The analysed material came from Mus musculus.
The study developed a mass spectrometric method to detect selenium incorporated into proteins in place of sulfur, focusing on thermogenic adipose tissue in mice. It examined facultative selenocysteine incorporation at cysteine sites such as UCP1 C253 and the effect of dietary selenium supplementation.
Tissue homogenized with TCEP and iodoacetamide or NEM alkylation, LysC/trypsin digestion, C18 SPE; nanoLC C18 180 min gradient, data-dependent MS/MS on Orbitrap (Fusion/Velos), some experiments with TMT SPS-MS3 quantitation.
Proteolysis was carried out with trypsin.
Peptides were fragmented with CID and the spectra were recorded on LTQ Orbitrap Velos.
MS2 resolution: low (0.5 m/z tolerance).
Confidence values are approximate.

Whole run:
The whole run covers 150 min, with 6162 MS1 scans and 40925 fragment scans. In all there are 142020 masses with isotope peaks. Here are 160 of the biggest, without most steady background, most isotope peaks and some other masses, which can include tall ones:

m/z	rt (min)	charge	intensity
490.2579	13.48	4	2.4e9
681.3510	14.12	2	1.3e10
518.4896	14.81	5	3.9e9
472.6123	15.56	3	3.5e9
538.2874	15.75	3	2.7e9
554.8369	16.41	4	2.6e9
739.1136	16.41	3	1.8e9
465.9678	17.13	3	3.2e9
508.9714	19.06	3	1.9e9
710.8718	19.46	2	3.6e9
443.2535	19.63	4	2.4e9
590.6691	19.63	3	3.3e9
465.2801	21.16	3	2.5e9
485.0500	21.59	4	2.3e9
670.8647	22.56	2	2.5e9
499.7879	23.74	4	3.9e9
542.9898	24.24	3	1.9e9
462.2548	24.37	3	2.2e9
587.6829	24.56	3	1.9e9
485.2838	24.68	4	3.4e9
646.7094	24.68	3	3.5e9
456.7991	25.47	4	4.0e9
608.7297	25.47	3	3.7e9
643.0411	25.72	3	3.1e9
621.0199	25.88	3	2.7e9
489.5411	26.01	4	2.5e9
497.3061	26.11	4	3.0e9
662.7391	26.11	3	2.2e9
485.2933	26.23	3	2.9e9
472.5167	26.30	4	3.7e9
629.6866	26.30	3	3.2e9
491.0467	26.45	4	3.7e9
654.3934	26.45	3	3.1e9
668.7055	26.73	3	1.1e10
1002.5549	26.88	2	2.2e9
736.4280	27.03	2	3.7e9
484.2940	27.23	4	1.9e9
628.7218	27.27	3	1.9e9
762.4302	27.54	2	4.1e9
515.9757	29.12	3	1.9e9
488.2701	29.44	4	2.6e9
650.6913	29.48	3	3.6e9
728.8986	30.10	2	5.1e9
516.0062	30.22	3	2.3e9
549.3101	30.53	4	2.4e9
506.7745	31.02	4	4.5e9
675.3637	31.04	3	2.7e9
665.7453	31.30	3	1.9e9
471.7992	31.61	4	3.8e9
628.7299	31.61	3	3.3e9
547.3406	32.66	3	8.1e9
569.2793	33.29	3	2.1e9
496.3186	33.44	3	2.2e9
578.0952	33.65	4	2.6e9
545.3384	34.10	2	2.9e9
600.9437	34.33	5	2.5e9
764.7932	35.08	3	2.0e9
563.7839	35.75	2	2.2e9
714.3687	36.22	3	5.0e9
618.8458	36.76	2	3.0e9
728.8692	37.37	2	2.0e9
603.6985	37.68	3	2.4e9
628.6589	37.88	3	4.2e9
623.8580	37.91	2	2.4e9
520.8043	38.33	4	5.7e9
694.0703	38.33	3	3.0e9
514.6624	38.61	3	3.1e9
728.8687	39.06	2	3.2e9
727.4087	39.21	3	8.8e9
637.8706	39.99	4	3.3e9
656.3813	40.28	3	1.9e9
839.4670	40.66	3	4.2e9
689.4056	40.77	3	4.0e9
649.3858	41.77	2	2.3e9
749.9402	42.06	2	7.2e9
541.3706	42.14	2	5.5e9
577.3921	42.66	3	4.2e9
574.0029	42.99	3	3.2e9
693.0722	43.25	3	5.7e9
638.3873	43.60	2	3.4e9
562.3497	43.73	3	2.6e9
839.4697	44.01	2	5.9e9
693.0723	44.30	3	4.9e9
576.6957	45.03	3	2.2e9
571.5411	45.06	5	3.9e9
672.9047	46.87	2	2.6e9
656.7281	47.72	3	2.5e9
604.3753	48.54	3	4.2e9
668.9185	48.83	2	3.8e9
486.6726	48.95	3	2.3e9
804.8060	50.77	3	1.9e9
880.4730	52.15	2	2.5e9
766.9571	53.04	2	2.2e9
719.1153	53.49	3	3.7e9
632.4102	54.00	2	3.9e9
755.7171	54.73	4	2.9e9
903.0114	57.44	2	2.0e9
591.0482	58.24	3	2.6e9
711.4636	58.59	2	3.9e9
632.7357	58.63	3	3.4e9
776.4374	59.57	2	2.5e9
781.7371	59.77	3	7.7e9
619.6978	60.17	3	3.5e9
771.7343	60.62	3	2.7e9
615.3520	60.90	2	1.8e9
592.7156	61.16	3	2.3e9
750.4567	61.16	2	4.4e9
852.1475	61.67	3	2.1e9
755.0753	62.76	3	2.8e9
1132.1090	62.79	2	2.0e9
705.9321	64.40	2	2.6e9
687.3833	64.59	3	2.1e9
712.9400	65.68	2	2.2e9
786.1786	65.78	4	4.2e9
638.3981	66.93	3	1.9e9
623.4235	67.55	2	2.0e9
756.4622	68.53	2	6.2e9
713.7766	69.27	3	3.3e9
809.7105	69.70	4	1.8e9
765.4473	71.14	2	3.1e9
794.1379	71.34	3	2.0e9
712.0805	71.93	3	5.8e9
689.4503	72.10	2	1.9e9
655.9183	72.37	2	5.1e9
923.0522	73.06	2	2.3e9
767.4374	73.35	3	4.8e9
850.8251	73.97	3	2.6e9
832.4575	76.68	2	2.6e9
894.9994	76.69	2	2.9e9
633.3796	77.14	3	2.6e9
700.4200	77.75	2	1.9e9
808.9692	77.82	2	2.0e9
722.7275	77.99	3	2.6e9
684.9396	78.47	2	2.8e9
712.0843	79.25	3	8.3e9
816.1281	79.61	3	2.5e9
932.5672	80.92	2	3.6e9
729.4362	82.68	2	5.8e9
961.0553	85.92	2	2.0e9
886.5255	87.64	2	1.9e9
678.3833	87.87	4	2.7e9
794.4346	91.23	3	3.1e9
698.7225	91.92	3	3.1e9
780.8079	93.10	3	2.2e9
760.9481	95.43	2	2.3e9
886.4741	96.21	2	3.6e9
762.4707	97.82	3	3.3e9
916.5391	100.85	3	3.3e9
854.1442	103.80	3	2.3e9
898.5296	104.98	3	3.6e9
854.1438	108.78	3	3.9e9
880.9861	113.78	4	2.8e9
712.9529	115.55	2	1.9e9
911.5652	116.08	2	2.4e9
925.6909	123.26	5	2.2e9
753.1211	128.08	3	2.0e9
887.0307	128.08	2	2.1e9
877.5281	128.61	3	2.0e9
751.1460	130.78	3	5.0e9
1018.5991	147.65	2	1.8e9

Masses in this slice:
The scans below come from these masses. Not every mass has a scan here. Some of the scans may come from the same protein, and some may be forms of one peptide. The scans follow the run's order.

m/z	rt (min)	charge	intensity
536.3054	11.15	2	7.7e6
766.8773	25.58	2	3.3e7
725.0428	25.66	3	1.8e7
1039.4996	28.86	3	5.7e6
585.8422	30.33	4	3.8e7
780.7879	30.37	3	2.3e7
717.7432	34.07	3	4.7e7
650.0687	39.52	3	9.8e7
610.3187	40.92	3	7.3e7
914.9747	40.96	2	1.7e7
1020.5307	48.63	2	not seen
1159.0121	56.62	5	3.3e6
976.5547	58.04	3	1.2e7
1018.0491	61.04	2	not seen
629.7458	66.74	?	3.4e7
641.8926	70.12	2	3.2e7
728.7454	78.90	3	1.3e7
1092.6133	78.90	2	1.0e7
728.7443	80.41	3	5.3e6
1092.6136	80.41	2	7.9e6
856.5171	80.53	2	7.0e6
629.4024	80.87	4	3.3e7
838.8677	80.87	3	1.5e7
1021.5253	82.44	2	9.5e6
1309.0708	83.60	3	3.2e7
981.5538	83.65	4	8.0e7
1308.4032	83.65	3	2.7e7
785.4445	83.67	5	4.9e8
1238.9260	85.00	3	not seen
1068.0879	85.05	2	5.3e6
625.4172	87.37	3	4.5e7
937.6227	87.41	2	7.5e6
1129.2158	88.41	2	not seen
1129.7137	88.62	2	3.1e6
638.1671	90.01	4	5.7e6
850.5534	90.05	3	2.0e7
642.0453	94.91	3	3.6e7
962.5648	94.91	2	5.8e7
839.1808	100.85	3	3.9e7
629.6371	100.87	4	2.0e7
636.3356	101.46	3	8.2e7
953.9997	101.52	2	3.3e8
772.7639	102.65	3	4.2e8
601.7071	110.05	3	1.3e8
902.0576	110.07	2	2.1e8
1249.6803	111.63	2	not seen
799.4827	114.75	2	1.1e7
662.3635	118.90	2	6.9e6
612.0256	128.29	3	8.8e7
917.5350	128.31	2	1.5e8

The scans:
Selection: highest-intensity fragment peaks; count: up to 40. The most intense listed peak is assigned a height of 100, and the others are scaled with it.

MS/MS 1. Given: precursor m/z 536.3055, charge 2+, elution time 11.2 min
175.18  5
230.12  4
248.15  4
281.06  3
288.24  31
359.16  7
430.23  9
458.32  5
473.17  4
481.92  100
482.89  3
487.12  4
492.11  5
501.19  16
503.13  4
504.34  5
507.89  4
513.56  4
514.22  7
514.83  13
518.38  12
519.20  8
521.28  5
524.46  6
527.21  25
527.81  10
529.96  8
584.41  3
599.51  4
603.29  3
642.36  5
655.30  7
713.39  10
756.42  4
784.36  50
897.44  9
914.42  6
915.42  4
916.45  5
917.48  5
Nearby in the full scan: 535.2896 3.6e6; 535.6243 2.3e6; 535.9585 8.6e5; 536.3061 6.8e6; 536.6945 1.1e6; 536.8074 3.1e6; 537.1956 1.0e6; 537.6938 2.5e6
Peak assignments:
* 175.18 = y1 +R
* 288.24 = y2 +L
* 642.36 = y5 +PQE
* 713.39 = y6 +A
* 359.16 = b1 +(tmt)-E
* 430.23 = b2 +A
* 655.30 = b4 +PQ
* 784.36 = b5 +E
* 897.44 = b6 +L
* 756.42 = a5
Rank 1: (tmt)-EAPQELR
How sure: moderate
Other possibilities: none

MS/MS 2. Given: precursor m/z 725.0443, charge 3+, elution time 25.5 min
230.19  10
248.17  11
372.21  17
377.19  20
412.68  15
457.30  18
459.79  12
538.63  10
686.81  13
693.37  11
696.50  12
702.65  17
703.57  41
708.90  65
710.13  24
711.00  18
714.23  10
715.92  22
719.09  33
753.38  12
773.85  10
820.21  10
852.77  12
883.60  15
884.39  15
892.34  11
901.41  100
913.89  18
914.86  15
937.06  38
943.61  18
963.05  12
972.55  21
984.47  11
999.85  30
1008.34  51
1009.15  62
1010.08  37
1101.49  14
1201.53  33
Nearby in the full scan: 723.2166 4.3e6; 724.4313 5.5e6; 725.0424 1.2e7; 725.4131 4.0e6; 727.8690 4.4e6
Peak assignments:
* 459.79 = y7(2+)
* 773.85 = y15(2+)
* 852.77 = y17(2+) +SA
* 901.41 = y18(2+) +P
* 937.06 = y19(2+) +A
* 372.21 = b2 +(tmt)-AA
* 457.30 = b9(2+)
* 984.47 = b10 +A
* 943.61 = b18(2+)
* 999.85 = b19(2+) +L
* 1101.49 = y9-17
* 753.38 = b7-18
* 719.09 = prec-18(3+)
Rank 1: (tmt)-AAPSAGSAAAAAEEEESRLR
How sure: strong
Other possibilities: none

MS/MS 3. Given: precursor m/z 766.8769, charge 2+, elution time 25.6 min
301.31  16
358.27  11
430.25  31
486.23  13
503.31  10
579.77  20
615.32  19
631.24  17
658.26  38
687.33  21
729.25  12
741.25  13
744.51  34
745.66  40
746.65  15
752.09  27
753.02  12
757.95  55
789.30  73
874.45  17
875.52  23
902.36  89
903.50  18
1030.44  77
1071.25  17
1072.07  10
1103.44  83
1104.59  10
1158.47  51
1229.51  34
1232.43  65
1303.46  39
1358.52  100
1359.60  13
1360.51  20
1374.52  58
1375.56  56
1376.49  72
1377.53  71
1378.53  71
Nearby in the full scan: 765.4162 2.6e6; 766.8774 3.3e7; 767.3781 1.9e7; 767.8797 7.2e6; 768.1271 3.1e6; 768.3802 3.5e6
Peak assignments:
* 503.31 = y4
* 631.24 = y5 +Q
* 744.51 = y6 +L
* 875.52 = y7 +M
* 1103.44 = y8 +C(nem)
* 1232.43 = y9 +E
* 301.31 = b1 +(tmt)-A
* 430.25 = b2 +E
* 658.26 = b3 +C(nem)
* 789.30 = b4 +M
* 902.36 = b5 +L
* 1030.44 = b6 +Q
* 1158.47 = b7 +Q
* 1229.51 = b8 +A
* 1358.52 = b9 +E
* 486.23 = y4-17
* 757.95 = prec-18(2+)
* 903.50 = b5 isotope
* 1104.59 = y8 isotope
* 1359.60 = b9 isotope
Rank 1: (tmt)-AEC(nem)MLQQAER
How sure: very strong
Other possibilities: none

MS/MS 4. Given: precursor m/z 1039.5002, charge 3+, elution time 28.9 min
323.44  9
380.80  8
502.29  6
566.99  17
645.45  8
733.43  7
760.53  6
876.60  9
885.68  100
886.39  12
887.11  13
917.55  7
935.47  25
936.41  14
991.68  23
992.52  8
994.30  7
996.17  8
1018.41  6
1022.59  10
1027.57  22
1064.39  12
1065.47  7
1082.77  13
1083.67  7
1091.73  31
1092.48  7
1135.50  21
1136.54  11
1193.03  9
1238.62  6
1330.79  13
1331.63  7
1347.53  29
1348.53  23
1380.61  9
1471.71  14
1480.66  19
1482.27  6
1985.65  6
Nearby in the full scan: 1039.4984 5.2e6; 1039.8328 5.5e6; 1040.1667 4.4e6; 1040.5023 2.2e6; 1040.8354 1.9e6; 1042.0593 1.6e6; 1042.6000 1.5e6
Peak assignments:
* 645.45 = y3 +LK(tmt)R
* 323.44 = y3(2+)
* 760.53 = y4 +D
* 380.80 = y4(2+)
* 502.29 = y6(2+) +QD
* 566.99 = y7(2+) +E
* 885.68 = y13(2+)
* 991.68 = y15(2+) +PD
* 1091.73 = y17(2+) +EA
* 1193.03 = y19(2+) +SD
* 1330.79 = y21(2+) +FE
* 1380.61 = y22(2+) +V
* 733.43 = b4
* 1064.39 = b7 +SDE
* 1135.50 = b8 +A
* 1347.53 = b10 +PD
* 1471.71 = b22(2+)
* 876.60 = y13-18(2+)
* 917.55 = b6-18
* 935.47 = b6 or b15(2+)
* 1082.77 = y17-18(2+) or y17-17(2+)
* 1065.47 = b7 isotope
* 1136.54 = b8 isotope
* 1348.53 = b10 isotope
Rank 1: (tmt)-QVFESDEAPDGSSYQDEQDDLK(tmt)R
How sure: very strong
Other possibilities: none

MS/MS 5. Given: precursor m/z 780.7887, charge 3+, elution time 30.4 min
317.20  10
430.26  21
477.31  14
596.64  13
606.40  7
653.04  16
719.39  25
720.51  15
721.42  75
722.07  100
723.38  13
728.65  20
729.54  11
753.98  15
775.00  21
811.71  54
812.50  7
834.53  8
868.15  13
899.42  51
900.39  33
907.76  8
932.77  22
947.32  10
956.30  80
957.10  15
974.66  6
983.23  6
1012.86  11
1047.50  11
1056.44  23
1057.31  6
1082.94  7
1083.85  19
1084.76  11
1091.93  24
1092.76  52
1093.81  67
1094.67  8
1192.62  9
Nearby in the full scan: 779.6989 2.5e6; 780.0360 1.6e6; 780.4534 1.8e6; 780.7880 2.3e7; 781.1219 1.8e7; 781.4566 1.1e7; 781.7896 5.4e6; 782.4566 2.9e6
Peak assignments:
* 477.31 = y2 +TK(tmt)
* 606.40 = y3 +E
* 719.39 = y4 +L
* 834.53 = y5 +D
* 596.64 = y6(2+) +K(tmt)
* 653.04 = y7(2+) +I
* 721.42 = y8(2+) +H
* 907.76 = y12(2+)
* 956.30 = y13(2+) +P
* 1012.86 = y14(2+) +L
* 317.20 = b1 +(tmt)-S
* 430.26 = b2 +L
* 899.42 = b7
* 753.98 = b10(2+) +HIK(tmt)
* 811.71 = b11(2+) +D
* 868.15 = b12(2+) +L
* 932.77 = b13(2+) +E
* 983.23 = b14(2+) +T
* 775.00 = prec-18(3+)
* 720.51 = y4 isotope
* 900.39 = b7 isotope
Rank 1: (tmt)-SLPGAEDHIK(tmt)DLETK(tmt)
How sure: very strong
Other possibilities: none

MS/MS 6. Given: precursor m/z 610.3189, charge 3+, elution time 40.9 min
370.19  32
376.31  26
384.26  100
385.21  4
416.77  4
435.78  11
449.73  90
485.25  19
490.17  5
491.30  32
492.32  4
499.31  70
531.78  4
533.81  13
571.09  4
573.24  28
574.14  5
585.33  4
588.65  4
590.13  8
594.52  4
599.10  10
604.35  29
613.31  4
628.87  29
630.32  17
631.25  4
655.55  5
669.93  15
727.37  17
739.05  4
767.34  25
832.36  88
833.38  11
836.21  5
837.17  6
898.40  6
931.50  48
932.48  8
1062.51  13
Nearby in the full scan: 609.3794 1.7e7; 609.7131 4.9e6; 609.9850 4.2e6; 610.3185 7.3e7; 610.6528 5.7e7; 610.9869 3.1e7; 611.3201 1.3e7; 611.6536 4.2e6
Peak assignments:
* 376.31 = y1 +K(tmt)
* 491.30 = y2 +D
* 604.35 = y3 +L
* 832.36 = y4 +C(nem)
* 416.77 = y4(2+)
* 931.50 = y5 +V
* 1062.51 = y6 +M
* 531.78 = y6(2+)
* 628.87 = y8(2+) +GH
* 573.24 = b3 +(tmt)-DID
* 630.32 = b4 +G
* 767.34 = b5 +H
* 384.26 = b5(2+)
* 898.40 = b6 +M
* 449.73 = b6(2+)
* 499.31 = b7(2+) +V
* 669.93 = b9(2+) +C(nem)L
* 727.37 = b10(2+) +D
* 492.32 = y2 isotope
* 574.14 = b3 isotope
* 631.25 = b4 isotope
* 833.38 = y4 isotope
* 932.48 = y5 isotope
Rank 1: (tmt)-DIDGHMVC(nem)LDK(tmt)
How sure: very strong
Other possibilities: none

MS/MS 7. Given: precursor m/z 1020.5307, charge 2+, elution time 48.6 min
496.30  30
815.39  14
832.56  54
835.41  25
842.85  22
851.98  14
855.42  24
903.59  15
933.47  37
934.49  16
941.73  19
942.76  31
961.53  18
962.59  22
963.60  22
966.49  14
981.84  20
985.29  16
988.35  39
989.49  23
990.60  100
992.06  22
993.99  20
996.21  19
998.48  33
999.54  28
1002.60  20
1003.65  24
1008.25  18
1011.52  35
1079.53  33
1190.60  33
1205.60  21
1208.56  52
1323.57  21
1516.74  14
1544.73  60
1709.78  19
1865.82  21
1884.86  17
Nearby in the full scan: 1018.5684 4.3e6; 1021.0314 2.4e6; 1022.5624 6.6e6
Peak assignments:
* 496.30 = y4
* 835.41 = y7 +PLE
* 966.49 = y8 +M
* 1079.53 = y9 +L
* 1208.56 = y10 +E
* 1323.57 = y11 +D
* 832.56 = b5
* 961.53 = b6 +E
* 1205.60 = b8 +LM
* 1544.73 = b11 +PLE
* 851.98 = b13(2+) +SA
* 1865.82 = b14 +Y
* 815.39 = b5-17
* 1516.74 = a11
* 933.47 = a6 or b14(2+)
* 1011.52 = prec-18(2+)
Rank 1: (tmt)-SFPRDELMPLESAYR
How sure: very strong
Other possibilities: none

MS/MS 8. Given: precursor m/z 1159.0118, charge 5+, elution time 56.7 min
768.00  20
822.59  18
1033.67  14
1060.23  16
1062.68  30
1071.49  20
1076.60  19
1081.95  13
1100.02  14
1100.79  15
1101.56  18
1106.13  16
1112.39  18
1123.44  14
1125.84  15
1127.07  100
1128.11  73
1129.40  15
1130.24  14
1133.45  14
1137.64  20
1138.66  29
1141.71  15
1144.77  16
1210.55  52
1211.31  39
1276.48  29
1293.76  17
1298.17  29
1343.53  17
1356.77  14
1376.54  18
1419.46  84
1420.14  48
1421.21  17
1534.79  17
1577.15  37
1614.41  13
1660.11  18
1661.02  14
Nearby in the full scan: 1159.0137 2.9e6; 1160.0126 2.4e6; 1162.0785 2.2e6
Peak assignments: none made
Rank 1: none found

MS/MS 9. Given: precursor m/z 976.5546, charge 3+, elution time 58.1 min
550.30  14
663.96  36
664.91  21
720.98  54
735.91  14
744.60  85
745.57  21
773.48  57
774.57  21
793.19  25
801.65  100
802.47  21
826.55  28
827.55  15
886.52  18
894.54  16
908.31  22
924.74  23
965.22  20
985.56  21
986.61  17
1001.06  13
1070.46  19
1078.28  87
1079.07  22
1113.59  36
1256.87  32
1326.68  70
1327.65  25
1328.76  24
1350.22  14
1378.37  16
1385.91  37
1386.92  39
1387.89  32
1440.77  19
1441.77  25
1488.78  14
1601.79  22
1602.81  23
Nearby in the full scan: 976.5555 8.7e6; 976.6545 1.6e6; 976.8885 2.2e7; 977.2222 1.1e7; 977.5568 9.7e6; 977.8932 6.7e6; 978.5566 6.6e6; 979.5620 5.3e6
Peak assignments:
* 985.56 = y6
* 1113.59 = y7 +Q
* 744.60 = y10(2+) +PNY
* 1601.79 = y11 +N
* 801.65 = y11(2+)
* 1078.28 = y16(2+)
* 1256.87 = y17(2+) +K(tmt)
* 773.48 = b2 +(tmt)-WK(tmt)
* 550.30 = b5(2+) +PPM
* 1326.68 = b7 +ID
* 663.96 = b7(2+)
* 1440.77 = b8 +N
* 720.98 = b8(2+)
* 826.55 = b10(2+) +PN
* 908.31 = b11(2+) +Y
* 774.57 = b2 isotope
* 1327.65 = b7 isotope
* 1602.81 = y11 isotope
Rank 1: (tmt)-WK(tmt)PPMIDNPNYQGIWK(tmt)PR
How sure: very strong
Other possibilities: none

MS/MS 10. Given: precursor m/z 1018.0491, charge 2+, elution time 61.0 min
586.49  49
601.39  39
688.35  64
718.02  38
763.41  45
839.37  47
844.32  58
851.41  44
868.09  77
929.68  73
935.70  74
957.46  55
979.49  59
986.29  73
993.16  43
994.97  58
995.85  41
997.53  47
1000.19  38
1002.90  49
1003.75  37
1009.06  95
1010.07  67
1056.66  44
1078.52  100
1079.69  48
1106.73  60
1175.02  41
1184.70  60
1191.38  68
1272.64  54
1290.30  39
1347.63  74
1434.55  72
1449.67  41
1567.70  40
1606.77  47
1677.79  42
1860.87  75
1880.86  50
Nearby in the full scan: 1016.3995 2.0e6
Peak assignments:
* 601.39 = y5
* 844.32 = y7 +NE
* 957.46 = y8 +L
* 1056.66 = y9 +V
* 1184.70 = y10 +Q
* 1347.63 = y11 +Y
* 1606.77 = y13 +MQ
* 1677.79 = y14 +A
* 839.37 = y14(2+)
* 688.35 = b4
* 851.41 = b5 +Y
* 979.49 = b6 +Q
* 1078.52 = b7 +V
* 1191.38 = b8 +L
* 1434.55 = b10 +NE
* 1860.87 = b14
* 1009.06 = prec-18(2+)
* 1079.69 = b7 isotope
Rank 1: (tmt)-QAMQYQVLNEVVIDR
How sure: very strong
Other possibilities: none

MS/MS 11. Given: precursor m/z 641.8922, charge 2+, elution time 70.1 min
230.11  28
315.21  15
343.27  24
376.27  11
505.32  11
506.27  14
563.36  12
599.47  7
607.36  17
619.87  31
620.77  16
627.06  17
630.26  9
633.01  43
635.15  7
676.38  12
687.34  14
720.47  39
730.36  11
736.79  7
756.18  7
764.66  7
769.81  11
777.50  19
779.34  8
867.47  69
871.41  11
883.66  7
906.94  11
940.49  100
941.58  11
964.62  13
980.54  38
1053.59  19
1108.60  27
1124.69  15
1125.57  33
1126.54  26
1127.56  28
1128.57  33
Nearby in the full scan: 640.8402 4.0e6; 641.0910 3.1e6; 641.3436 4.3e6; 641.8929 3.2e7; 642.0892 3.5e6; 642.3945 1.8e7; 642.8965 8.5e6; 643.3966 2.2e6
Peak assignments:
* 563.36 = y4
* 676.38 = y5 +L
* 777.50 = y6 +T
* 940.49 = y7 +Y
* 343.27 = b1 +(tmt)-I
* 506.27 = b2 +Y
* 607.36 = b3 +T
* 720.47 = b4 +L
* 867.47 = b5 +F
* 980.54 = b6 +L
* 1108.60 = b7 +Q
* 315.21 = a1
* 633.01 = prec-18(2+)
* 941.58 = y7 isotope
Rank 1: (tmt)-IYTLFLQR
How sure: very strong
Other possibilities: none

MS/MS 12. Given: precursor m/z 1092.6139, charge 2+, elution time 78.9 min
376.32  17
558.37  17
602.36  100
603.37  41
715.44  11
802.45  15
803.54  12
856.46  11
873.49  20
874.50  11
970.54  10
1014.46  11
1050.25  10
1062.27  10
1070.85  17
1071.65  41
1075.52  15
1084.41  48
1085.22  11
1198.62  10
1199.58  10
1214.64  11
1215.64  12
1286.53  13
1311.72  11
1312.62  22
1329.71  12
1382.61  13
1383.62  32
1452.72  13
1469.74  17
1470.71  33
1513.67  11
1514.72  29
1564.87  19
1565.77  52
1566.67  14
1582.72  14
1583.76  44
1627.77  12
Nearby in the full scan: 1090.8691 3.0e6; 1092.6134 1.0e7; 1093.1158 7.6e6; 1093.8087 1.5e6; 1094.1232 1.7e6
Peak assignments:
* 376.32 = y1 +K(tmt)
* 602.36 = y3 +PE
* 715.44 = y4 +L
* 802.45 = y5 +S
* 873.49 = y6 +A
* 1214.64 = y8 +C(nem)I
* 1513.67 = y11 +GQN
* 558.37 = b3 +(tmt)-TLN
* 856.46 = b6 +LGQ
* 970.54 = b7 +N
* 1198.62 = b8 +C(nem)
* 1311.72 = b9 +I
* 1382.61 = b10 +A
* 1469.74 = b11 +S
* 1582.72 = b12 +L
* 1452.72 = b11-17
* 1564.87 = b12-18
* 1565.77 = b12-17
* 1084.41 = prec-17(2+)
* 603.37 = y3 isotope
* 874.50 = y6 isotope
* 1566.67 = b12-17 isotope
Rank 1: (tmt)-TLNLGQNC(nem)IASLPEK(tmt)
How sure: very strong
Other possibilities: none

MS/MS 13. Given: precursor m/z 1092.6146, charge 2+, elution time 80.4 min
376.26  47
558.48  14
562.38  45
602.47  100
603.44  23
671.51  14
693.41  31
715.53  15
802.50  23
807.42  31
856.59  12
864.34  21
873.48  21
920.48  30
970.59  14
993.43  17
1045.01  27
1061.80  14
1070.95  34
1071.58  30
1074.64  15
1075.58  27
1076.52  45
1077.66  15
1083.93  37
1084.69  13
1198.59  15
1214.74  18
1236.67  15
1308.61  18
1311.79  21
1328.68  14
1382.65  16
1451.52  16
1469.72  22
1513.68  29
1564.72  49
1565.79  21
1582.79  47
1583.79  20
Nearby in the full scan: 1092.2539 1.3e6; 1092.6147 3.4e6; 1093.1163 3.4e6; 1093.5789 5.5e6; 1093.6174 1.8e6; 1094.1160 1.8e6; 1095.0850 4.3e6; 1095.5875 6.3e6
The same precursor as scan 12, but 2 min later. The peaks in common include that scan's b12, y1, y3, y4, y5, y6, y8 and y11.
Peak assignments:
* 376.26 = y1 +K(tmt)
* 602.47 = y3 +PE
* 715.53 = y4 +L
* 802.50 = y5 +S
* 873.48 = y6 +A
* 1214.74 = y8 +C(nem)I
* 1328.68 = y9 +N
* 1513.68 = y11 +GQ
* 558.48 = b3 +(tmt)-TLN
* 671.51 = b4 +L
* 856.59 = b6 +GQ
* 970.59 = b7 +N
* 1198.59 = b8 +C(nem)
* 1311.79 = b9 +I
* 1382.65 = b10 +A
* 1469.72 = b11 +S
* 1582.79 = b12 +L
* 1083.93 = prec-18(2+)
* 603.44 = y3 isotope
* 1583.79 = b12 isotope
Rank 1: (tmt)-TLNLGQNC(nem)IASLPEK(tmt)
How sure: very strong
Other possibilities: none

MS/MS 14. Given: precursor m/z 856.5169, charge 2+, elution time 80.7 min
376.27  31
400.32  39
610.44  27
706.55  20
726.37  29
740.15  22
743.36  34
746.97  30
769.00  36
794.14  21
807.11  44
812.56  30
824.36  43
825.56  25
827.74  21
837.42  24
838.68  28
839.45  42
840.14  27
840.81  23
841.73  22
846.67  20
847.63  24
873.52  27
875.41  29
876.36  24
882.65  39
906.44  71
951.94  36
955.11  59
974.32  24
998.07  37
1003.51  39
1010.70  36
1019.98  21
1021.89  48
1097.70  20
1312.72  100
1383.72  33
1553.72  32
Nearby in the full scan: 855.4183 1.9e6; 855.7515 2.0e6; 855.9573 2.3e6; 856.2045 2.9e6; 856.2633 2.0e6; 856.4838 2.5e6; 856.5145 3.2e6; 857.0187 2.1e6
Peak assignments:
* 376.27 = y1 +K(tmt)
* 875.41 = y5
* 1003.51 = y6 +Q
* 1312.72 = y9 +PLV
* 1383.72 = y10 +A
* 400.32 = b2 +(tmt)-VA
* 610.44 = b4 +PL
* 837.42 = b6 +VQ
* 847.63 = prec-18(2+)
Rank 1: (tmt)-VAPLVQSLC(nem)AK(tmt)
How sure: very strong
Other possibilities: none

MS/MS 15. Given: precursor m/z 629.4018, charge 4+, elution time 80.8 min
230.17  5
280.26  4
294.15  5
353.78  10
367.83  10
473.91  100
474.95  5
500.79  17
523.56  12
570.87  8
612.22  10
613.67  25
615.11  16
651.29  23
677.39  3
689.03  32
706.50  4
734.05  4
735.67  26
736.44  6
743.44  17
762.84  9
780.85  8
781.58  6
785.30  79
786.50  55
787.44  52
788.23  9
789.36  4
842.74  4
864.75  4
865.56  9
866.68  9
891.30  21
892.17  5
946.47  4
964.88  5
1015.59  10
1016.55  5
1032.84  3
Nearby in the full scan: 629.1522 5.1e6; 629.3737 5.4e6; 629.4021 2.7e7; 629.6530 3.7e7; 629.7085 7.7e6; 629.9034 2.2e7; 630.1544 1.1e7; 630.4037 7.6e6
Peak assignments:
* 677.39 = y5
* 1015.59 = y8 +PLQ
* 735.67 = y10(2+) +PK(tmt)
* 785.30 = y11(2+) +V
* 842.74 = y12(2+) +D
* 891.30 = y13(2+) +P
* 964.88 = y14(2+) +F
* 294.15 = b1(2+) +(tmt)-K(tmt)
* 367.83 = b2(2+) +F
* 946.47 = b4 +PD
* 473.91 = b4(2+)
* 523.56 = b5(2+) +V
* 500.79 = b7(3+) +PK(tmt)
* 570.87 = b9(3+) +PL
* 613.67 = b10(3+) +Q
* 651.29 = b11(3+) +I
* 1032.84 = b12(2+) +L
* 689.03 = b12(3+)
* 743.44 = b13(3+) +Y
* 706.50 = a2
* 1016.55 = y8 isotope
Rank 1: (tmt)-K(tmt)FPDVPK(tmt)PLQILYIR
How sure: very strong
Other possibilities: none

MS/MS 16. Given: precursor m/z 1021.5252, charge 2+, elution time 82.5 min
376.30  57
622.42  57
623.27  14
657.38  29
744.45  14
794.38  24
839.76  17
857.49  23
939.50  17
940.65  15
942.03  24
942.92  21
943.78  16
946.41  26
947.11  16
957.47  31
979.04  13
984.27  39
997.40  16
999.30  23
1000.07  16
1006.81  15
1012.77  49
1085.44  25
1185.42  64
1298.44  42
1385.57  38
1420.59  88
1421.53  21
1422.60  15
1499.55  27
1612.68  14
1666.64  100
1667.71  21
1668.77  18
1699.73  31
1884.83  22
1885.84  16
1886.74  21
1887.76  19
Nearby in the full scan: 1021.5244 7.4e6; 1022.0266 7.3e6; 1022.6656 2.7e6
Peak assignments:
* 376.30 = y1 +K(tmt)
* 622.42 = y3 +MD
* 794.38 = y5 +GD
* 957.47 = y6 +Y
* 1185.42 = y7 +C(nem)
* 1298.44 = y8 +L
* 1385.57 = y9 +S
* 1499.55 = y10 +N
* 1612.68 = y11 +L
* 1699.73 = y12 +S
* 657.38 = b4
* 744.45 = b5 +S
* 857.49 = b6 +L
* 1085.44 = b7 +C(nem)
* 1420.59 = b10 +YGD
* 1666.64 = b12 +MD
* 939.50 = y6-18
* 1012.77 = prec-18(2+)
* 623.27 = y3 isotope
* 1421.53 = b10 isotope
* 1667.71 = b12 isotope
Rank 1: (tmt)-ISLNSLC(nem)YGDMDK(tmt)
How sure: very strong
Other possibilities: none

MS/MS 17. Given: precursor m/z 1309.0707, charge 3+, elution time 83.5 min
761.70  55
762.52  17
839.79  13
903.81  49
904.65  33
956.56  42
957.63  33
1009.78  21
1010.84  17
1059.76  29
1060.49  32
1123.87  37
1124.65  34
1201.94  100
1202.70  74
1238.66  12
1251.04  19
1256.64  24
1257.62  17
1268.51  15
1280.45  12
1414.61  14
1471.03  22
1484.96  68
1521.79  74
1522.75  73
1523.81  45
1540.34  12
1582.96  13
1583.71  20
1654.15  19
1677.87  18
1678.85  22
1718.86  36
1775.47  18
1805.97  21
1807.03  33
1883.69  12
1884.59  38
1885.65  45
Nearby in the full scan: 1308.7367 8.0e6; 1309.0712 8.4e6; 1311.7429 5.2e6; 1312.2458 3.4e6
Peak assignments:
* 956.56 = y7
* 1805.97 = y12
* 1009.78 = y14(2+) +PD
* 1123.87 = y16(2+) +PM
* 1201.94 = y18(2+) +GV
* 1414.61 = y22(2+)
* 1471.03 = y23(2+) +L
* 1582.96 = y25(2+) +SH
* 1521.79 = b12
* 761.70 = b12(2+)
* 1677.87 = b14 +GV
* 1059.76 = b18(2+)
* 1238.66 = b19(2+) +K(tmt)
* 839.79 = b14(2+) or y19(3+)
* 1522.75 = b12 isotope
* 1678.85 = b14 isotope
Rank 1: (tmt)-SVVLMSHLGRPDGVPMPDK(tmt)YSLEPVAAELK(tmt) as its M+2 isotope
How sure: strong
Other possibilities: none

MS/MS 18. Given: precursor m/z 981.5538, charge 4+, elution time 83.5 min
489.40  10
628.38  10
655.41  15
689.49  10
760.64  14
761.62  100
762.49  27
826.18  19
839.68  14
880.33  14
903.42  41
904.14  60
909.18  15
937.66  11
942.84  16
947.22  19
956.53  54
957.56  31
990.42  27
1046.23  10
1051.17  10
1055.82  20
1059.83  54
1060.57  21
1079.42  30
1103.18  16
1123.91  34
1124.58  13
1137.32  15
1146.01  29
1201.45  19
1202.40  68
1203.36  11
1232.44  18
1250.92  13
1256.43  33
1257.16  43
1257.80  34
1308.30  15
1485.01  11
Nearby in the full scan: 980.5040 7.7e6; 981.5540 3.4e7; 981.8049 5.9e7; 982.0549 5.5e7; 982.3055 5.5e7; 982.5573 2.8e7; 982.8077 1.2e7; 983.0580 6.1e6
Peak assignments:
* 489.40 = y2 +LK(tmt)
* 689.49 = y4 +AE
* 760.64 = y5 +A
* 956.53 = y7 +PV
* 1123.91 = y16(2+)
* 1055.82 = y25(3+)
* 1137.32 = y27(3+) +LM
* 628.38 = b4
* 655.41 = b10(2+)
* 761.62 = b12(2+) +PD
* 839.68 = b14(2+) +GV
* 1059.83 = b18(2+)
* 826.18 = b19(3+) +K(tmt)
* 880.33 = b20(3+) +Y
* 909.18 = b21(3+) +S
* 947.22 = b22(3+) +L
* 1146.01 = b28(3+)
* 903.42 = y12(2+) or b21-18(3+)
* 957.56 = y7 isotope
Rank 1: (tmt)-SVVLMSHLGRPDGVPMPDK(tmt)YSLEPVAAELK(tmt)
How sure: very strong
Other possibilities: none

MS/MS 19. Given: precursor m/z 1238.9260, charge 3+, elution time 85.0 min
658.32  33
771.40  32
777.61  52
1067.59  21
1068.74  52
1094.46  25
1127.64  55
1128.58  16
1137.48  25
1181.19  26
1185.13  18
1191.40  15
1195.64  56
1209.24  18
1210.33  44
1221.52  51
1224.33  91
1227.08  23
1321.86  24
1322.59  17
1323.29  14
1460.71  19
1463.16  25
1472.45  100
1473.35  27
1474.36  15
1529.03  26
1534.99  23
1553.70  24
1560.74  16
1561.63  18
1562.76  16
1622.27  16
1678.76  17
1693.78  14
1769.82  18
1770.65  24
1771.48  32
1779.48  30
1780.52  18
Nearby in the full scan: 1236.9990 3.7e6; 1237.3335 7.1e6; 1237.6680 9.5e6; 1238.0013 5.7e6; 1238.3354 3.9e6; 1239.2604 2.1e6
Peak assignments:
* 1553.70 = y11
* 777.61 = y11(2+)
* 1127.64 = y17(2+)
* 1185.13 = y18(2+) +D
* 1472.45 = y23(2+)
* 1529.03 = y24(2+) +I
* 1678.76 = y26(2+) +LW
* 658.32 = b3 +(tmt)-ELW
* 771.40 = b4 +I
* 1460.71 = b10
* 1227.08 = b19(2+)
* 1534.99 = b23(2+)
* 1770.65 = b26(2+) +C(nem)NE
* 1463.16 = y23-18(2+)
Rank 1: (tmt)-ELWIPFNSEDSQQLEDAYGSGK(tmt)DC(nem)NER as its M+1 isotope
How sure: strong
Other possibilities: none

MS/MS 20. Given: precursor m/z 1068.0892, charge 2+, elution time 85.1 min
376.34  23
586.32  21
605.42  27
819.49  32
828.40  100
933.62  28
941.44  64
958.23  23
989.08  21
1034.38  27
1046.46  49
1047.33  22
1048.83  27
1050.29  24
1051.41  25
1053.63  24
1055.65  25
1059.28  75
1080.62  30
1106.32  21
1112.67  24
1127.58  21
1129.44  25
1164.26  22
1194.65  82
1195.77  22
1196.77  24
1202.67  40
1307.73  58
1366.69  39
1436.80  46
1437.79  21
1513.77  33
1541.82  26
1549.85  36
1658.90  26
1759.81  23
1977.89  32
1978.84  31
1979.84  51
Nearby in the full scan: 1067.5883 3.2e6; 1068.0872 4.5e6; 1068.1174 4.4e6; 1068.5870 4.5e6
Peak assignments:
* 376.34 = y1 +K(tmt)
* 605.42 = y3 +QT
* 819.49 = y5 +TL
* 933.62 = y6 +N
* 1080.62 = y7 +F
* 1194.65 = y8 +N
* 1307.73 = y9 +I
* 1436.80 = y10 +E
* 1549.85 = y11 +L
* 586.32 = b2 +(tmt)-C(nem)Q
* 828.40 = b4 +LE
* 941.44 = b5 +I
* 1055.65 = b6 +N
* 1202.67 = b7 +F
* 1658.90 = b11
* 1759.81 = b12 +T
* 1513.77 = b10-17
* 1059.28 = prec-18(2+)
* 1195.77 = y8 isotope
* 1437.79 = y10 isotope
Rank 1: (tmt)-C(nem)QLEINFNTLQTK(tmt)
How sure: very strong
Other possibilities: none

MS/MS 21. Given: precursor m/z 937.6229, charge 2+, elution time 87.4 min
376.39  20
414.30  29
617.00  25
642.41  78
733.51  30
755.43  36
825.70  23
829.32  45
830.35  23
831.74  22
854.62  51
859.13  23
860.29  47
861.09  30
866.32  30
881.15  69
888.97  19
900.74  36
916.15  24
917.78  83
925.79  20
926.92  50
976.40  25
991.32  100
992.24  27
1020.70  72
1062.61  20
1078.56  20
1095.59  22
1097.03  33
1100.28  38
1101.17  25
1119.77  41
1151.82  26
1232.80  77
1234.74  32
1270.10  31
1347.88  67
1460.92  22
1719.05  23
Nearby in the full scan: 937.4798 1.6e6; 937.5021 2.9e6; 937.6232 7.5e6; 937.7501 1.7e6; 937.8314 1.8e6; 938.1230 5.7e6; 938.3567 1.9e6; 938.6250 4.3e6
Peak assignments:
* 376.39 = y1 +K(tmt)
* 733.51 = y2 +K(tmt)
* 1020.70 = y5 +SSL
* 1119.77 = y6 +V
* 1232.80 = y7 +I
* 617.00 = y7(2+)
* 1347.88 = y8 +D
* 1460.92 = y9 +I
* 414.30 = b2 +(tmt)-AL
* 642.41 = b4 +ID
* 755.43 = b5 +I
* 854.62 = b6 +V
Rank 1: (tmt)-ALIDIVSSLK(tmt)K(tmt)
How sure: very strong
Other possibilities: none

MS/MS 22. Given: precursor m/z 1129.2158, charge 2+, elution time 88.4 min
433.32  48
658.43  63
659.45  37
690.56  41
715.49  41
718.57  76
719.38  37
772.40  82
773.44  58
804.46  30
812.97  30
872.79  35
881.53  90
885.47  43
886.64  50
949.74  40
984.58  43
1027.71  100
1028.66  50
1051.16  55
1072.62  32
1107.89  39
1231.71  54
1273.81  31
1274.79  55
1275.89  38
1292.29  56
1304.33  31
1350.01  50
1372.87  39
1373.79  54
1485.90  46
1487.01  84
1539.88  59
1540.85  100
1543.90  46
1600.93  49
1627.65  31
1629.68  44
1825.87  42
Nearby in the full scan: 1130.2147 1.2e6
Peak assignments:
* 433.32 = y2 +GK(tmt)
* 658.43 = y5 +PGA
* 715.49 = y6 +G
* 772.40 = y7 +G
* 885.47 = y8 +L
* 984.58 = y9 +V
* 1539.88 = y14
* 718.57 = b2 +(tmt)-MK(tmt)
* 1027.71 = b5 +PLV
* 1273.81 = b7 +VF
* 1372.87 = b8 +V
* 1485.90 = b9 +L
* 690.56 = a2
* 719.38 = b2 isotope
* 1028.66 = b5 isotope
Rank 1: (tmt)-MK(tmt)PLVVFVLGGPGAGK(tmt)
How sure: very strong
Other possibilities: none

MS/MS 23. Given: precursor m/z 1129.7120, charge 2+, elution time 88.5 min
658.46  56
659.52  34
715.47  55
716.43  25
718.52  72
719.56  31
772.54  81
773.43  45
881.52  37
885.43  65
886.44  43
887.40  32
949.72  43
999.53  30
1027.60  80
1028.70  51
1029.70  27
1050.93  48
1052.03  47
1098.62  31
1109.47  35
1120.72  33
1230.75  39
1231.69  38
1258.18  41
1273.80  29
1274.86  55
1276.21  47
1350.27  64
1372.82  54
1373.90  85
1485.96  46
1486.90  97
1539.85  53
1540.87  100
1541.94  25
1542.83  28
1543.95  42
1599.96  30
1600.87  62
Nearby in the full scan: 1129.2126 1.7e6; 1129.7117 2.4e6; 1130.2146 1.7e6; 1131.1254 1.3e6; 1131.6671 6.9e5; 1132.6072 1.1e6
Peak assignments:
* 658.46 = y5
* 715.47 = y6 +G
* 772.54 = y7 +G
* 885.43 = y8 +L
* 1230.75 = y11 +VFV
* 1539.85 = y14 +PLV
* 718.52 = b2 +(tmt)-MK(tmt)
* 1027.60 = b5 +PLV
* 1273.80 = b7 +VF
* 1372.82 = b8 +V
* 1485.96 = b9 +L
* 1542.83 = b10 +G
* 1599.96 = b11 +G
* 716.43 = y6 isotope
* 719.56 = b2 isotope
* 773.43 = y7 isotope
* 886.44 = y8 isotope
* 1028.70 = b5 isotope
* 1231.69 = y11 isotope
Rank 1: (tmt)-MK(tmt)PLVVFVLGGPGAGK(tmt) as its M+1 isotope
How sure: strong
Other possibilities: none

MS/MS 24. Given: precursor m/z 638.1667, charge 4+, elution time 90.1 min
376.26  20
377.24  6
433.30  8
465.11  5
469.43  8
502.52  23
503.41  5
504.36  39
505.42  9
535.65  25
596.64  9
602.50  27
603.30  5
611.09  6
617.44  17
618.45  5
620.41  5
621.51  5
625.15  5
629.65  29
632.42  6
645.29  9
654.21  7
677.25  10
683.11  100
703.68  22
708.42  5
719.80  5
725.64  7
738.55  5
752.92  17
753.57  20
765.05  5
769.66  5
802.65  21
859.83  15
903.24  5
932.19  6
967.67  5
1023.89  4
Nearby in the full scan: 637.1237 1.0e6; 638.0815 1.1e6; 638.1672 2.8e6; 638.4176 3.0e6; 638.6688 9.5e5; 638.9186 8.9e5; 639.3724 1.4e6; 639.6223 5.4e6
Peak assignments:
* 376.26 = y1 +K(tmt)
* 504.36 = y2 +Q
* 617.44 = y3 +L
* 654.21 = b8(2+)
* 703.68 = b9(2+) +V
* 752.92 = b10(2+) +V
* 802.65 = b11(2+) +V
* 859.83 = b12(2+) +N
* 903.24 = b13(2+) +S
* 1023.89 = b15(2+) +QL
* 769.66 = a3
* 377.24 = y1 isotope
* 505.42 = y2 isotope
* 618.45 = y3 isotope
Rank 1: (tmt)-K(tmt)PIPLLSVVVVNSQLQK(tmt)
How sure: very strong
Other possibilities: none

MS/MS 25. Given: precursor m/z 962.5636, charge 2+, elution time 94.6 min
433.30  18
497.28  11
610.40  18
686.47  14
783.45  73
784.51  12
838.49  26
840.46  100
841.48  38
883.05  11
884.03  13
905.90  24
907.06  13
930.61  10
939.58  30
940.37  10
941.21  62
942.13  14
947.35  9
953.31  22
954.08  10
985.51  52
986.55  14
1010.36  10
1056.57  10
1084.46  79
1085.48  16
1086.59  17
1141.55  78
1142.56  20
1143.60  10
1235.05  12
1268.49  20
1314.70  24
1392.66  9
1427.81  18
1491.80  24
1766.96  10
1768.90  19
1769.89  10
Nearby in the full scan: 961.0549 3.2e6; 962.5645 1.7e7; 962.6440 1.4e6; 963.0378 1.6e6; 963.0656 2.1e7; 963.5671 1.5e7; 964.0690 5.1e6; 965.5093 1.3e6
Peak assignments:
* 433.30 = y2 +GK(tmt)
* 686.47 = y5 +PGV
* 783.45 = y6 +P
* 840.46 = y7 +G
* 939.58 = y8 +V
* 1086.59 = y9 +F
* 1314.70 = y10 +C(nem)
* 1427.81 = y11 +L
* 497.28 = b3 +(tmt)-GPI
* 610.40 = b4 +L
* 838.49 = b5 +C(nem)
* 985.51 = b6 +F
* 1084.46 = b7 +V
* 1141.55 = b8 +G
* 1392.66 = b11 +PPG
* 1491.80 = b12 +V
* 1056.57 = a7
* 784.51 = y6 isotope
* 841.48 = y7 isotope
* 986.55 = b6 isotope
* 1085.48 = b7 isotope
* 1142.56 = b8 isotope
Rank 1: (tmt)-GPILC(nem)FVGPPGVGK(tmt)
How sure: very strong
Other possibilities: none

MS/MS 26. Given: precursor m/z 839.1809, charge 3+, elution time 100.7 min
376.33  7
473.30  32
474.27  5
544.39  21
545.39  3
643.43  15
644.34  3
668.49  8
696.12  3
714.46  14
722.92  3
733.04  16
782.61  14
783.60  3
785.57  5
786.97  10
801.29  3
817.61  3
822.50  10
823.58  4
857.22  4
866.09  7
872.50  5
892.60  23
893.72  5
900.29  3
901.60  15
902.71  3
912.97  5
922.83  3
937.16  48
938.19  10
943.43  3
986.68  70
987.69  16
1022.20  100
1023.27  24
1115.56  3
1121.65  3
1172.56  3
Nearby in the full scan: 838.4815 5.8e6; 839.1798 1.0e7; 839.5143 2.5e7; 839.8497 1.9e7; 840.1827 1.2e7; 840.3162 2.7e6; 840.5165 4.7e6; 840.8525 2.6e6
Peak assignments:
* 376.33 = y1 +K(tmt)
* 473.30 = y2 +P
* 544.39 = y3 +A
* 643.43 = y4 +V
* 714.46 = y5 +A
* 785.57 = y6 +A
* 872.50 = y7 +S
* 943.43 = y8 +A
* 1121.65 = b8
* 722.92 = b11(2+) +PLL
* 786.97 = b12(2+) +Q
* 822.50 = b13(2+) +A
* 866.09 = b14(2+) +S
* 901.60 = b15(2+) +A
* 937.16 = b16(2+) +A
* 986.68 = b17(2+) +V
* 1022.20 = b18(2+) +A
* 892.60 = b15-18(2+)
* 474.27 = y2 isotope
* 545.39 = y3 isotope
* 644.34 = y4 isotope
Rank 1: (tmt)-LVHPNFIAPLLQASAAVAPK(tmt)
How sure: very strong
Other possibilities: none

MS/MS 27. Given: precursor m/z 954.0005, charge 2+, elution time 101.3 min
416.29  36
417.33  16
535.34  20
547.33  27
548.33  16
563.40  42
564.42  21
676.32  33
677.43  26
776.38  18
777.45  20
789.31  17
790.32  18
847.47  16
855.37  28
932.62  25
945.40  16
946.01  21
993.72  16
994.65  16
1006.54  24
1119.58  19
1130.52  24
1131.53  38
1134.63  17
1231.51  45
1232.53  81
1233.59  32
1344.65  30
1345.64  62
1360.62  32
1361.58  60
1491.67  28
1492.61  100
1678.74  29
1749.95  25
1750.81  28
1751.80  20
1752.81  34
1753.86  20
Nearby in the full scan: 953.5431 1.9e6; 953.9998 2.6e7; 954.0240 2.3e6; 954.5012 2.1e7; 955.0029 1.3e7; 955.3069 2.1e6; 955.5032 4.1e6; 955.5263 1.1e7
Peak assignments:
* 547.33 = y4
* 789.31 = y6 +NQ
* 1130.52 = y8 +C(nem)I
* 1231.51 = y9 +T
* 1344.65 = y10 +L
* 1491.67 = y11 +F
* 416.29 = b1 +(tmt)-W
* 563.40 = b2 +F
* 676.32 = b3 +L
* 777.45 = b4 +T
* 1232.53 = b7 +C(nem)IN
* 1360.62 = b8 +Q
* 535.34 = a2
* 564.42 = b2 isotope
* 1233.59 = b7 isotope
Rank 1: (tmt)-WFLTC(nem)INQPQFR
How sure: very strong
Other possibilities: none

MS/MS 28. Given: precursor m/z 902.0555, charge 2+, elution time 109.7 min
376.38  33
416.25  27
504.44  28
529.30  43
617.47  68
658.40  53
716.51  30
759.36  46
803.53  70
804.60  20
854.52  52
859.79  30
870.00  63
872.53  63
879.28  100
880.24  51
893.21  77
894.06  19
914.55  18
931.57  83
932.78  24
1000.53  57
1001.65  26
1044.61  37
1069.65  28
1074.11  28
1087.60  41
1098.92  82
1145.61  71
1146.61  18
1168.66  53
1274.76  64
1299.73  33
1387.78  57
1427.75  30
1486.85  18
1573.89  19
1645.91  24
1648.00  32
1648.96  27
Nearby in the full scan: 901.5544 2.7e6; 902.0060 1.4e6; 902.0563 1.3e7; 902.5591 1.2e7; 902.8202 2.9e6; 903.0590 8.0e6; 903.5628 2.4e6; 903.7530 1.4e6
Peak assignments:
* 376.38 = y1 +K(tmt)
* 504.44 = y2 +Q
* 617.47 = y3 +L
* 716.51 = y4 +V
* 803.53 = y5 +S
* 931.57 = y6 +Q
* 1044.61 = y7 +I
* 1145.61 = y8 +T
* 1274.76 = y9 +E
* 1387.78 = y10 +L
* 1486.85 = y11 +V
* 416.25 = b2 +(tmt)-SV
* 529.30 = b3 +L
* 658.40 = b4 +E
* 759.36 = b5 +T
* 872.53 = b6 +I
* 1000.53 = b7 +Q
* 1087.60 = b8 +S
* 1299.73 = b10 +VL
* 1427.75 = b11 +Q
* 914.55 = y6-17
* 854.52 = b6-18
* 1069.65 = b8-18
* 1168.66 = b9-18
* 893.21 = prec-18(2+)
* 804.60 = y5 isotope
* 1001.65 = b7 isotope
* 1146.61 = y8 isotope
Rank 1: (tmt)-SVLETIQSVLQK(tmt)
How sure: very strong
Other possibilities: none

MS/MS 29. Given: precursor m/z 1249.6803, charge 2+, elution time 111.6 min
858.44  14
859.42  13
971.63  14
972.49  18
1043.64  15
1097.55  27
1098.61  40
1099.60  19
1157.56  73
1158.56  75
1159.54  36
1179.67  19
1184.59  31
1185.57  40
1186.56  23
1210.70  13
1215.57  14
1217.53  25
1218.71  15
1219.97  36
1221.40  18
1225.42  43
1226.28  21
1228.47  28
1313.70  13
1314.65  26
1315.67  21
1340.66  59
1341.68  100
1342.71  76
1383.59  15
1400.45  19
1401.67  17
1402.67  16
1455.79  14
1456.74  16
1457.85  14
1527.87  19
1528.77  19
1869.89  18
Peak assignments:
* 1097.55 = y11
* 1184.59 = y12 +S
* 1340.66 = y14 +GV
* 1455.79 = y15 +D
* 858.44 = b5
* 971.63 = b6 +I
* 1157.56 = b8 +AD
* 1313.70 = b10 +GV
* 1456.74 = y15 isotope
Rank 1: (tmt)-TLSVC(nem)IADGVSPGMSGAPLVLR as its M+1 isotope
How sure: strong
Other possibilities: none

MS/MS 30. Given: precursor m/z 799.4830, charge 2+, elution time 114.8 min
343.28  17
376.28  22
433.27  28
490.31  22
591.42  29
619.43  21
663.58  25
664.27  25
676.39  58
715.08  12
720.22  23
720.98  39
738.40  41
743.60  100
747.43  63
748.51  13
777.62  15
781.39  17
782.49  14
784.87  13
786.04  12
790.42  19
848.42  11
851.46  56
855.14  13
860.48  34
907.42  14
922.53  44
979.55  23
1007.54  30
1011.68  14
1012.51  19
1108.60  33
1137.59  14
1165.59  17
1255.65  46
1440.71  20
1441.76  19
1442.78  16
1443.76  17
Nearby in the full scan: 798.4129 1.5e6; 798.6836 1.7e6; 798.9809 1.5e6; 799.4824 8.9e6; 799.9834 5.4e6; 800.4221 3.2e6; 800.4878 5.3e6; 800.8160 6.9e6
Peak assignments:
* 376.28 = y1 +K(tmt)
* 433.27 = y2 +G
* 619.43 = y3 +W
* 676.39 = y4 +G
* 747.43 = y5 +A
* 860.48 = y6 +I
* 1007.54 = y7 +F
* 1108.60 = y8 +T
* 1255.65 = y9 +F
* 343.28 = b1 +(tmt)-L
* 490.31 = b2 +F
* 591.42 = b3 +T
* 738.40 = b4 +F
* 851.46 = b5 +I
* 922.53 = b6 +A
* 979.55 = b7 +G
* 1165.59 = b8 +W
* 1137.59 = a8
* 790.42 = prec-18(2+)
* 748.51 = y5 isotope
Rank 1: (tmt)-LFTFIAGWGK(tmt)
How sure: very strong
Other possibilities: none

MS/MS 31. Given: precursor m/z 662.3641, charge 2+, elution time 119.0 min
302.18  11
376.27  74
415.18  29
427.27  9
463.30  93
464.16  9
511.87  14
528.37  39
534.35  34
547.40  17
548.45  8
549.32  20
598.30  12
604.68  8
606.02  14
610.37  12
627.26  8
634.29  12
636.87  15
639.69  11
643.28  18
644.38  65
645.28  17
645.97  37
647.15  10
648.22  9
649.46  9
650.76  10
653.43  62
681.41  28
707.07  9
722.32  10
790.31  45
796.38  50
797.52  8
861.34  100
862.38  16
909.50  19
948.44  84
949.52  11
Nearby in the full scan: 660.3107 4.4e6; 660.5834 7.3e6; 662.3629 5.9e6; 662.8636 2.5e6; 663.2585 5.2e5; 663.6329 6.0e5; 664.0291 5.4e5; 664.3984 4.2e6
Peak assignments: none made
Rank 1: unassigned

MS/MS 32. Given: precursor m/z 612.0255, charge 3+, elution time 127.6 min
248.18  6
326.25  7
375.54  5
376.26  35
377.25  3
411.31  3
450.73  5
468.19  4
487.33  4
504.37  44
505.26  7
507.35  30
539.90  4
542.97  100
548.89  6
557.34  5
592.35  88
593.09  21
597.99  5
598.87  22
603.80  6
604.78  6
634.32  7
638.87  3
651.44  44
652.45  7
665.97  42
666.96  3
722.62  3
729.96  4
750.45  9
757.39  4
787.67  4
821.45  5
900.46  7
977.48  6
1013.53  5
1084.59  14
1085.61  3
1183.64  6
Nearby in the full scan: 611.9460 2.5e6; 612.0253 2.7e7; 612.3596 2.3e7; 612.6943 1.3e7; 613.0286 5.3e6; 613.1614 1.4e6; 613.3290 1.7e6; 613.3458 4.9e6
Peak assignments:
* 376.26 = y1 +K(tmt)
* 504.37 = y2 +Q
* 651.44 = y3 +F
* 326.25 = y3(2+)
* 750.45 = y4 +V
* 821.45 = y5 +A
* 411.31 = y5(2+)
* 900.46 = b5
* 450.73 = b5(2+)
* 1013.53 = b6 +I
* 507.35 = b6(2+)
* 1084.59 = b7 +A
* 542.97 = b7(2+)
* 1183.64 = b8 +V
* 592.35 = b8(2+)
* 665.97 = b9(2+) +F
* 729.96 = b10(2+) +Q
* 487.33 = y2-17
* 634.32 = y3-17
* 377.25 = y1 isotope
* 505.26 = y2 isotope
* 652.45 = y3 isotope
* 1085.61 = b7 isotope
Rank 1: (tmt)-C(nem)IESLIAVFQK(tmt)
How sure: very strong
Other possibilities: none

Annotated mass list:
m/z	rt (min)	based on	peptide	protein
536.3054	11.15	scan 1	(tmt)-EAPQELR (uncertain)	Siglec1, if the peptide is right
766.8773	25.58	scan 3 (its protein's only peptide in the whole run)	(tmt)-AEC(nem)MLQQAER	Lcp1 (rests on one peptide)
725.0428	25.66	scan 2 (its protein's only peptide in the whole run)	(tmt)-AAPSAGSAAAAAEEEESRLR	Utp18 (rests on one peptide)
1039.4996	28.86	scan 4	(tmt)-QVFESDEAPDGSSYQDEQDDLK(tmt)R	Dock7
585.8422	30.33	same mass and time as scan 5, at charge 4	(tmt)-SLPGAEDHIK(tmt)DLETK(tmt)	Crtap
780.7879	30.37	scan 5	(tmt)-SLPGAEDHIK(tmt)DLETK(tmt)	Crtap
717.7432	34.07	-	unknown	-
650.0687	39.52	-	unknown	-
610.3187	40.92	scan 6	(tmt)-DIDGHMVC(nem)LDK(tmt)	Gpx4
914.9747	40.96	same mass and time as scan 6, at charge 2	(tmt)-DIDGHMVC(nem)LDK(tmt)	Gpx4
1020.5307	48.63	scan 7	(tmt)-SFPRDELMPLESAYR	Crtap
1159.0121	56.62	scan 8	unknown	-
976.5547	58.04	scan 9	(tmt)-WK(tmt)PPMIDNPNYQGIWK(tmt)PR	Canx
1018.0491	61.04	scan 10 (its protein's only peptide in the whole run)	(tmt)-QAMQYQVLNEVVIDR	Nadk (rests on one peptide)
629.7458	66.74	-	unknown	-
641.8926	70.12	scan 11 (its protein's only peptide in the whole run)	(tmt)-IYTLFLQR	Ddhd2 (rests on one peptide)
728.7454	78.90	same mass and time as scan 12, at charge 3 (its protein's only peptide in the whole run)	(tmt)-TLNLGQNC(nem)IASLPEK(tmt)	Lrrc8d (rests on one peptide)
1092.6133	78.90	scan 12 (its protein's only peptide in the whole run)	(tmt)-TLNLGQNC(nem)IASLPEK(tmt)	Lrrc8d (rests on one peptide)
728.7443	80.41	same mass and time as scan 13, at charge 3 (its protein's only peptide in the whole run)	(tmt)-TLNLGQNC(nem)IASLPEK(tmt)	Lrrc8d (rests on one peptide)
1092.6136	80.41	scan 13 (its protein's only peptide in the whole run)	(tmt)-TLNLGQNC(nem)IASLPEK(tmt)	Lrrc8d (rests on one peptide)
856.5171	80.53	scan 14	(tmt)-VAPLVQSLC(nem)AK(tmt)	Fads1
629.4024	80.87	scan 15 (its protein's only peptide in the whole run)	(tmt)-K(tmt)FPDVPK(tmt)PLQILYIR	Flad1 (rests on one peptide)
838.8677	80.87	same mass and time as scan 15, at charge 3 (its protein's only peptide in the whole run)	(tmt)-K(tmt)FPDVPK(tmt)PLQILYIR	Flad1 (rests on one peptide)
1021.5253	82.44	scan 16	(tmt)-ISLNSLC(nem)YGDMDK(tmt)	Cpne3
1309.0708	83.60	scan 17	(tmt)-SVVLMSHLGRPDGVPMPDK(tmt)YSLEPVAAELK(tmt) as its M+2 isotope	Pgk1
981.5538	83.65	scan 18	(tmt)-SVVLMSHLGRPDGVPMPDK(tmt)YSLEPVAAELK(tmt)	Pgk1
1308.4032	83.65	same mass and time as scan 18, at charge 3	(tmt)-SVVLMSHLGRPDGVPMPDK(tmt)YSLEPVAAELK(tmt)	Pgk1
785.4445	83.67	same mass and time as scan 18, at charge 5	(tmt)-SVVLMSHLGRPDGVPMPDK(tmt)YSLEPVAAELK(tmt)	Pgk1
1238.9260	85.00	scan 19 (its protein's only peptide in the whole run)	(tmt)-ELWIPFNSEDSQQLEDAYGSGK(tmt)DC(nem)NER as its M+1 isotope	Ddhd2 (rests on one peptide)
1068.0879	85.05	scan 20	(tmt)-C(nem)QLEINFNTLQTK(tmt)	Actn4 (or a close relative)
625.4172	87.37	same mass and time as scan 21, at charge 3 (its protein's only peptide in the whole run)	(tmt)-ALIDIVSSLK(tmt)K(tmt)	Fads2 (rests on one peptide)
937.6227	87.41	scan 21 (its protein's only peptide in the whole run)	(tmt)-ALIDIVSSLK(tmt)K(tmt)	Fads2 (rests on one peptide)
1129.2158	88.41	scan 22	(tmt)-MK(tmt)PLVVFVLGGPGAGK(tmt)	Cmpk1
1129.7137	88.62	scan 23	(tmt)-MK(tmt)PLVVFVLGGPGAGK(tmt) as its M+1 isotope	Cmpk1
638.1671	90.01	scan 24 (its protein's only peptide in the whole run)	(tmt)-K(tmt)PIPLLSVVVVNSQLQK(tmt)	Them4 (rests on one peptide)
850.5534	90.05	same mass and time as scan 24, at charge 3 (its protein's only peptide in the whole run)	(tmt)-K(tmt)PIPLLSVVVVNSQLQK(tmt)	Them4 (rests on one peptide)
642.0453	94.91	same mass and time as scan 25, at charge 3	(tmt)-GPILC(nem)FVGPPGVGK(tmt)	Lonp2
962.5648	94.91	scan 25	(tmt)-GPILC(nem)FVGPPGVGK(tmt)	Lonp2
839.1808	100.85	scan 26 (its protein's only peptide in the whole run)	(tmt)-LVHPNFIAPLLQASAAVAPK(tmt)	Cyp4f13 (rests on one peptide)
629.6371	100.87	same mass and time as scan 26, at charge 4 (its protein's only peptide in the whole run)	(tmt)-LVHPNFIAPLLQASAAVAPK(tmt)	Cyp4f13 (rests on one peptide)
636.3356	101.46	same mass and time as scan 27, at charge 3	(tmt)-WFLTC(nem)INQPQFR	Eef1g
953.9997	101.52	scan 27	(tmt)-WFLTC(nem)INQPQFR	Eef1g
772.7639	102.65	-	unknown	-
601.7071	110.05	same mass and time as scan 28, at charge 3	(tmt)-SVLETIQSVLQK(tmt)	Aqp7
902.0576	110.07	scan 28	(tmt)-SVLETIQSVLQK(tmt)	Aqp7
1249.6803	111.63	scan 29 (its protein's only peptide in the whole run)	(tmt)-TLSVC(nem)IADGVSPGMSGAPLVLR as its M+1 isotope	Aars2 (rests on one peptide)
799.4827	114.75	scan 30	(tmt)-LFTFIAGWGK(tmt)	Aqp7
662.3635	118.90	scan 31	unknown	-
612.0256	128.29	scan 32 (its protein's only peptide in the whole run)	(tmt)-C(nem)IESLIAVFQK(tmt)	S100a11 (rests on one peptide)
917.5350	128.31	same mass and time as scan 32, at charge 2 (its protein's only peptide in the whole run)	(tmt)-C(nem)IESLIAVFQK(tmt)	S100a11 (rests on one peptide)

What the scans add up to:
- Scans 5 and 7: 2 peptides of Cartilage-associated protein (Crtap, Q9CYD3). These scans cover residues 34-48 and 189-203 of its 400 residues.
- Scans 11 and 19: 2 peptides of Triacylglycerol hydrolase DDHD2 (Ddhd2, Q80Y98). These scans cover residues 54-80 and 330-337 of its 699 residues.
- Scans 28 and 30: 2 peptides of Aquaporin-7 (Aqp7, O54794). These scans cover residues 5-16 and 220-229 of its 303 residues.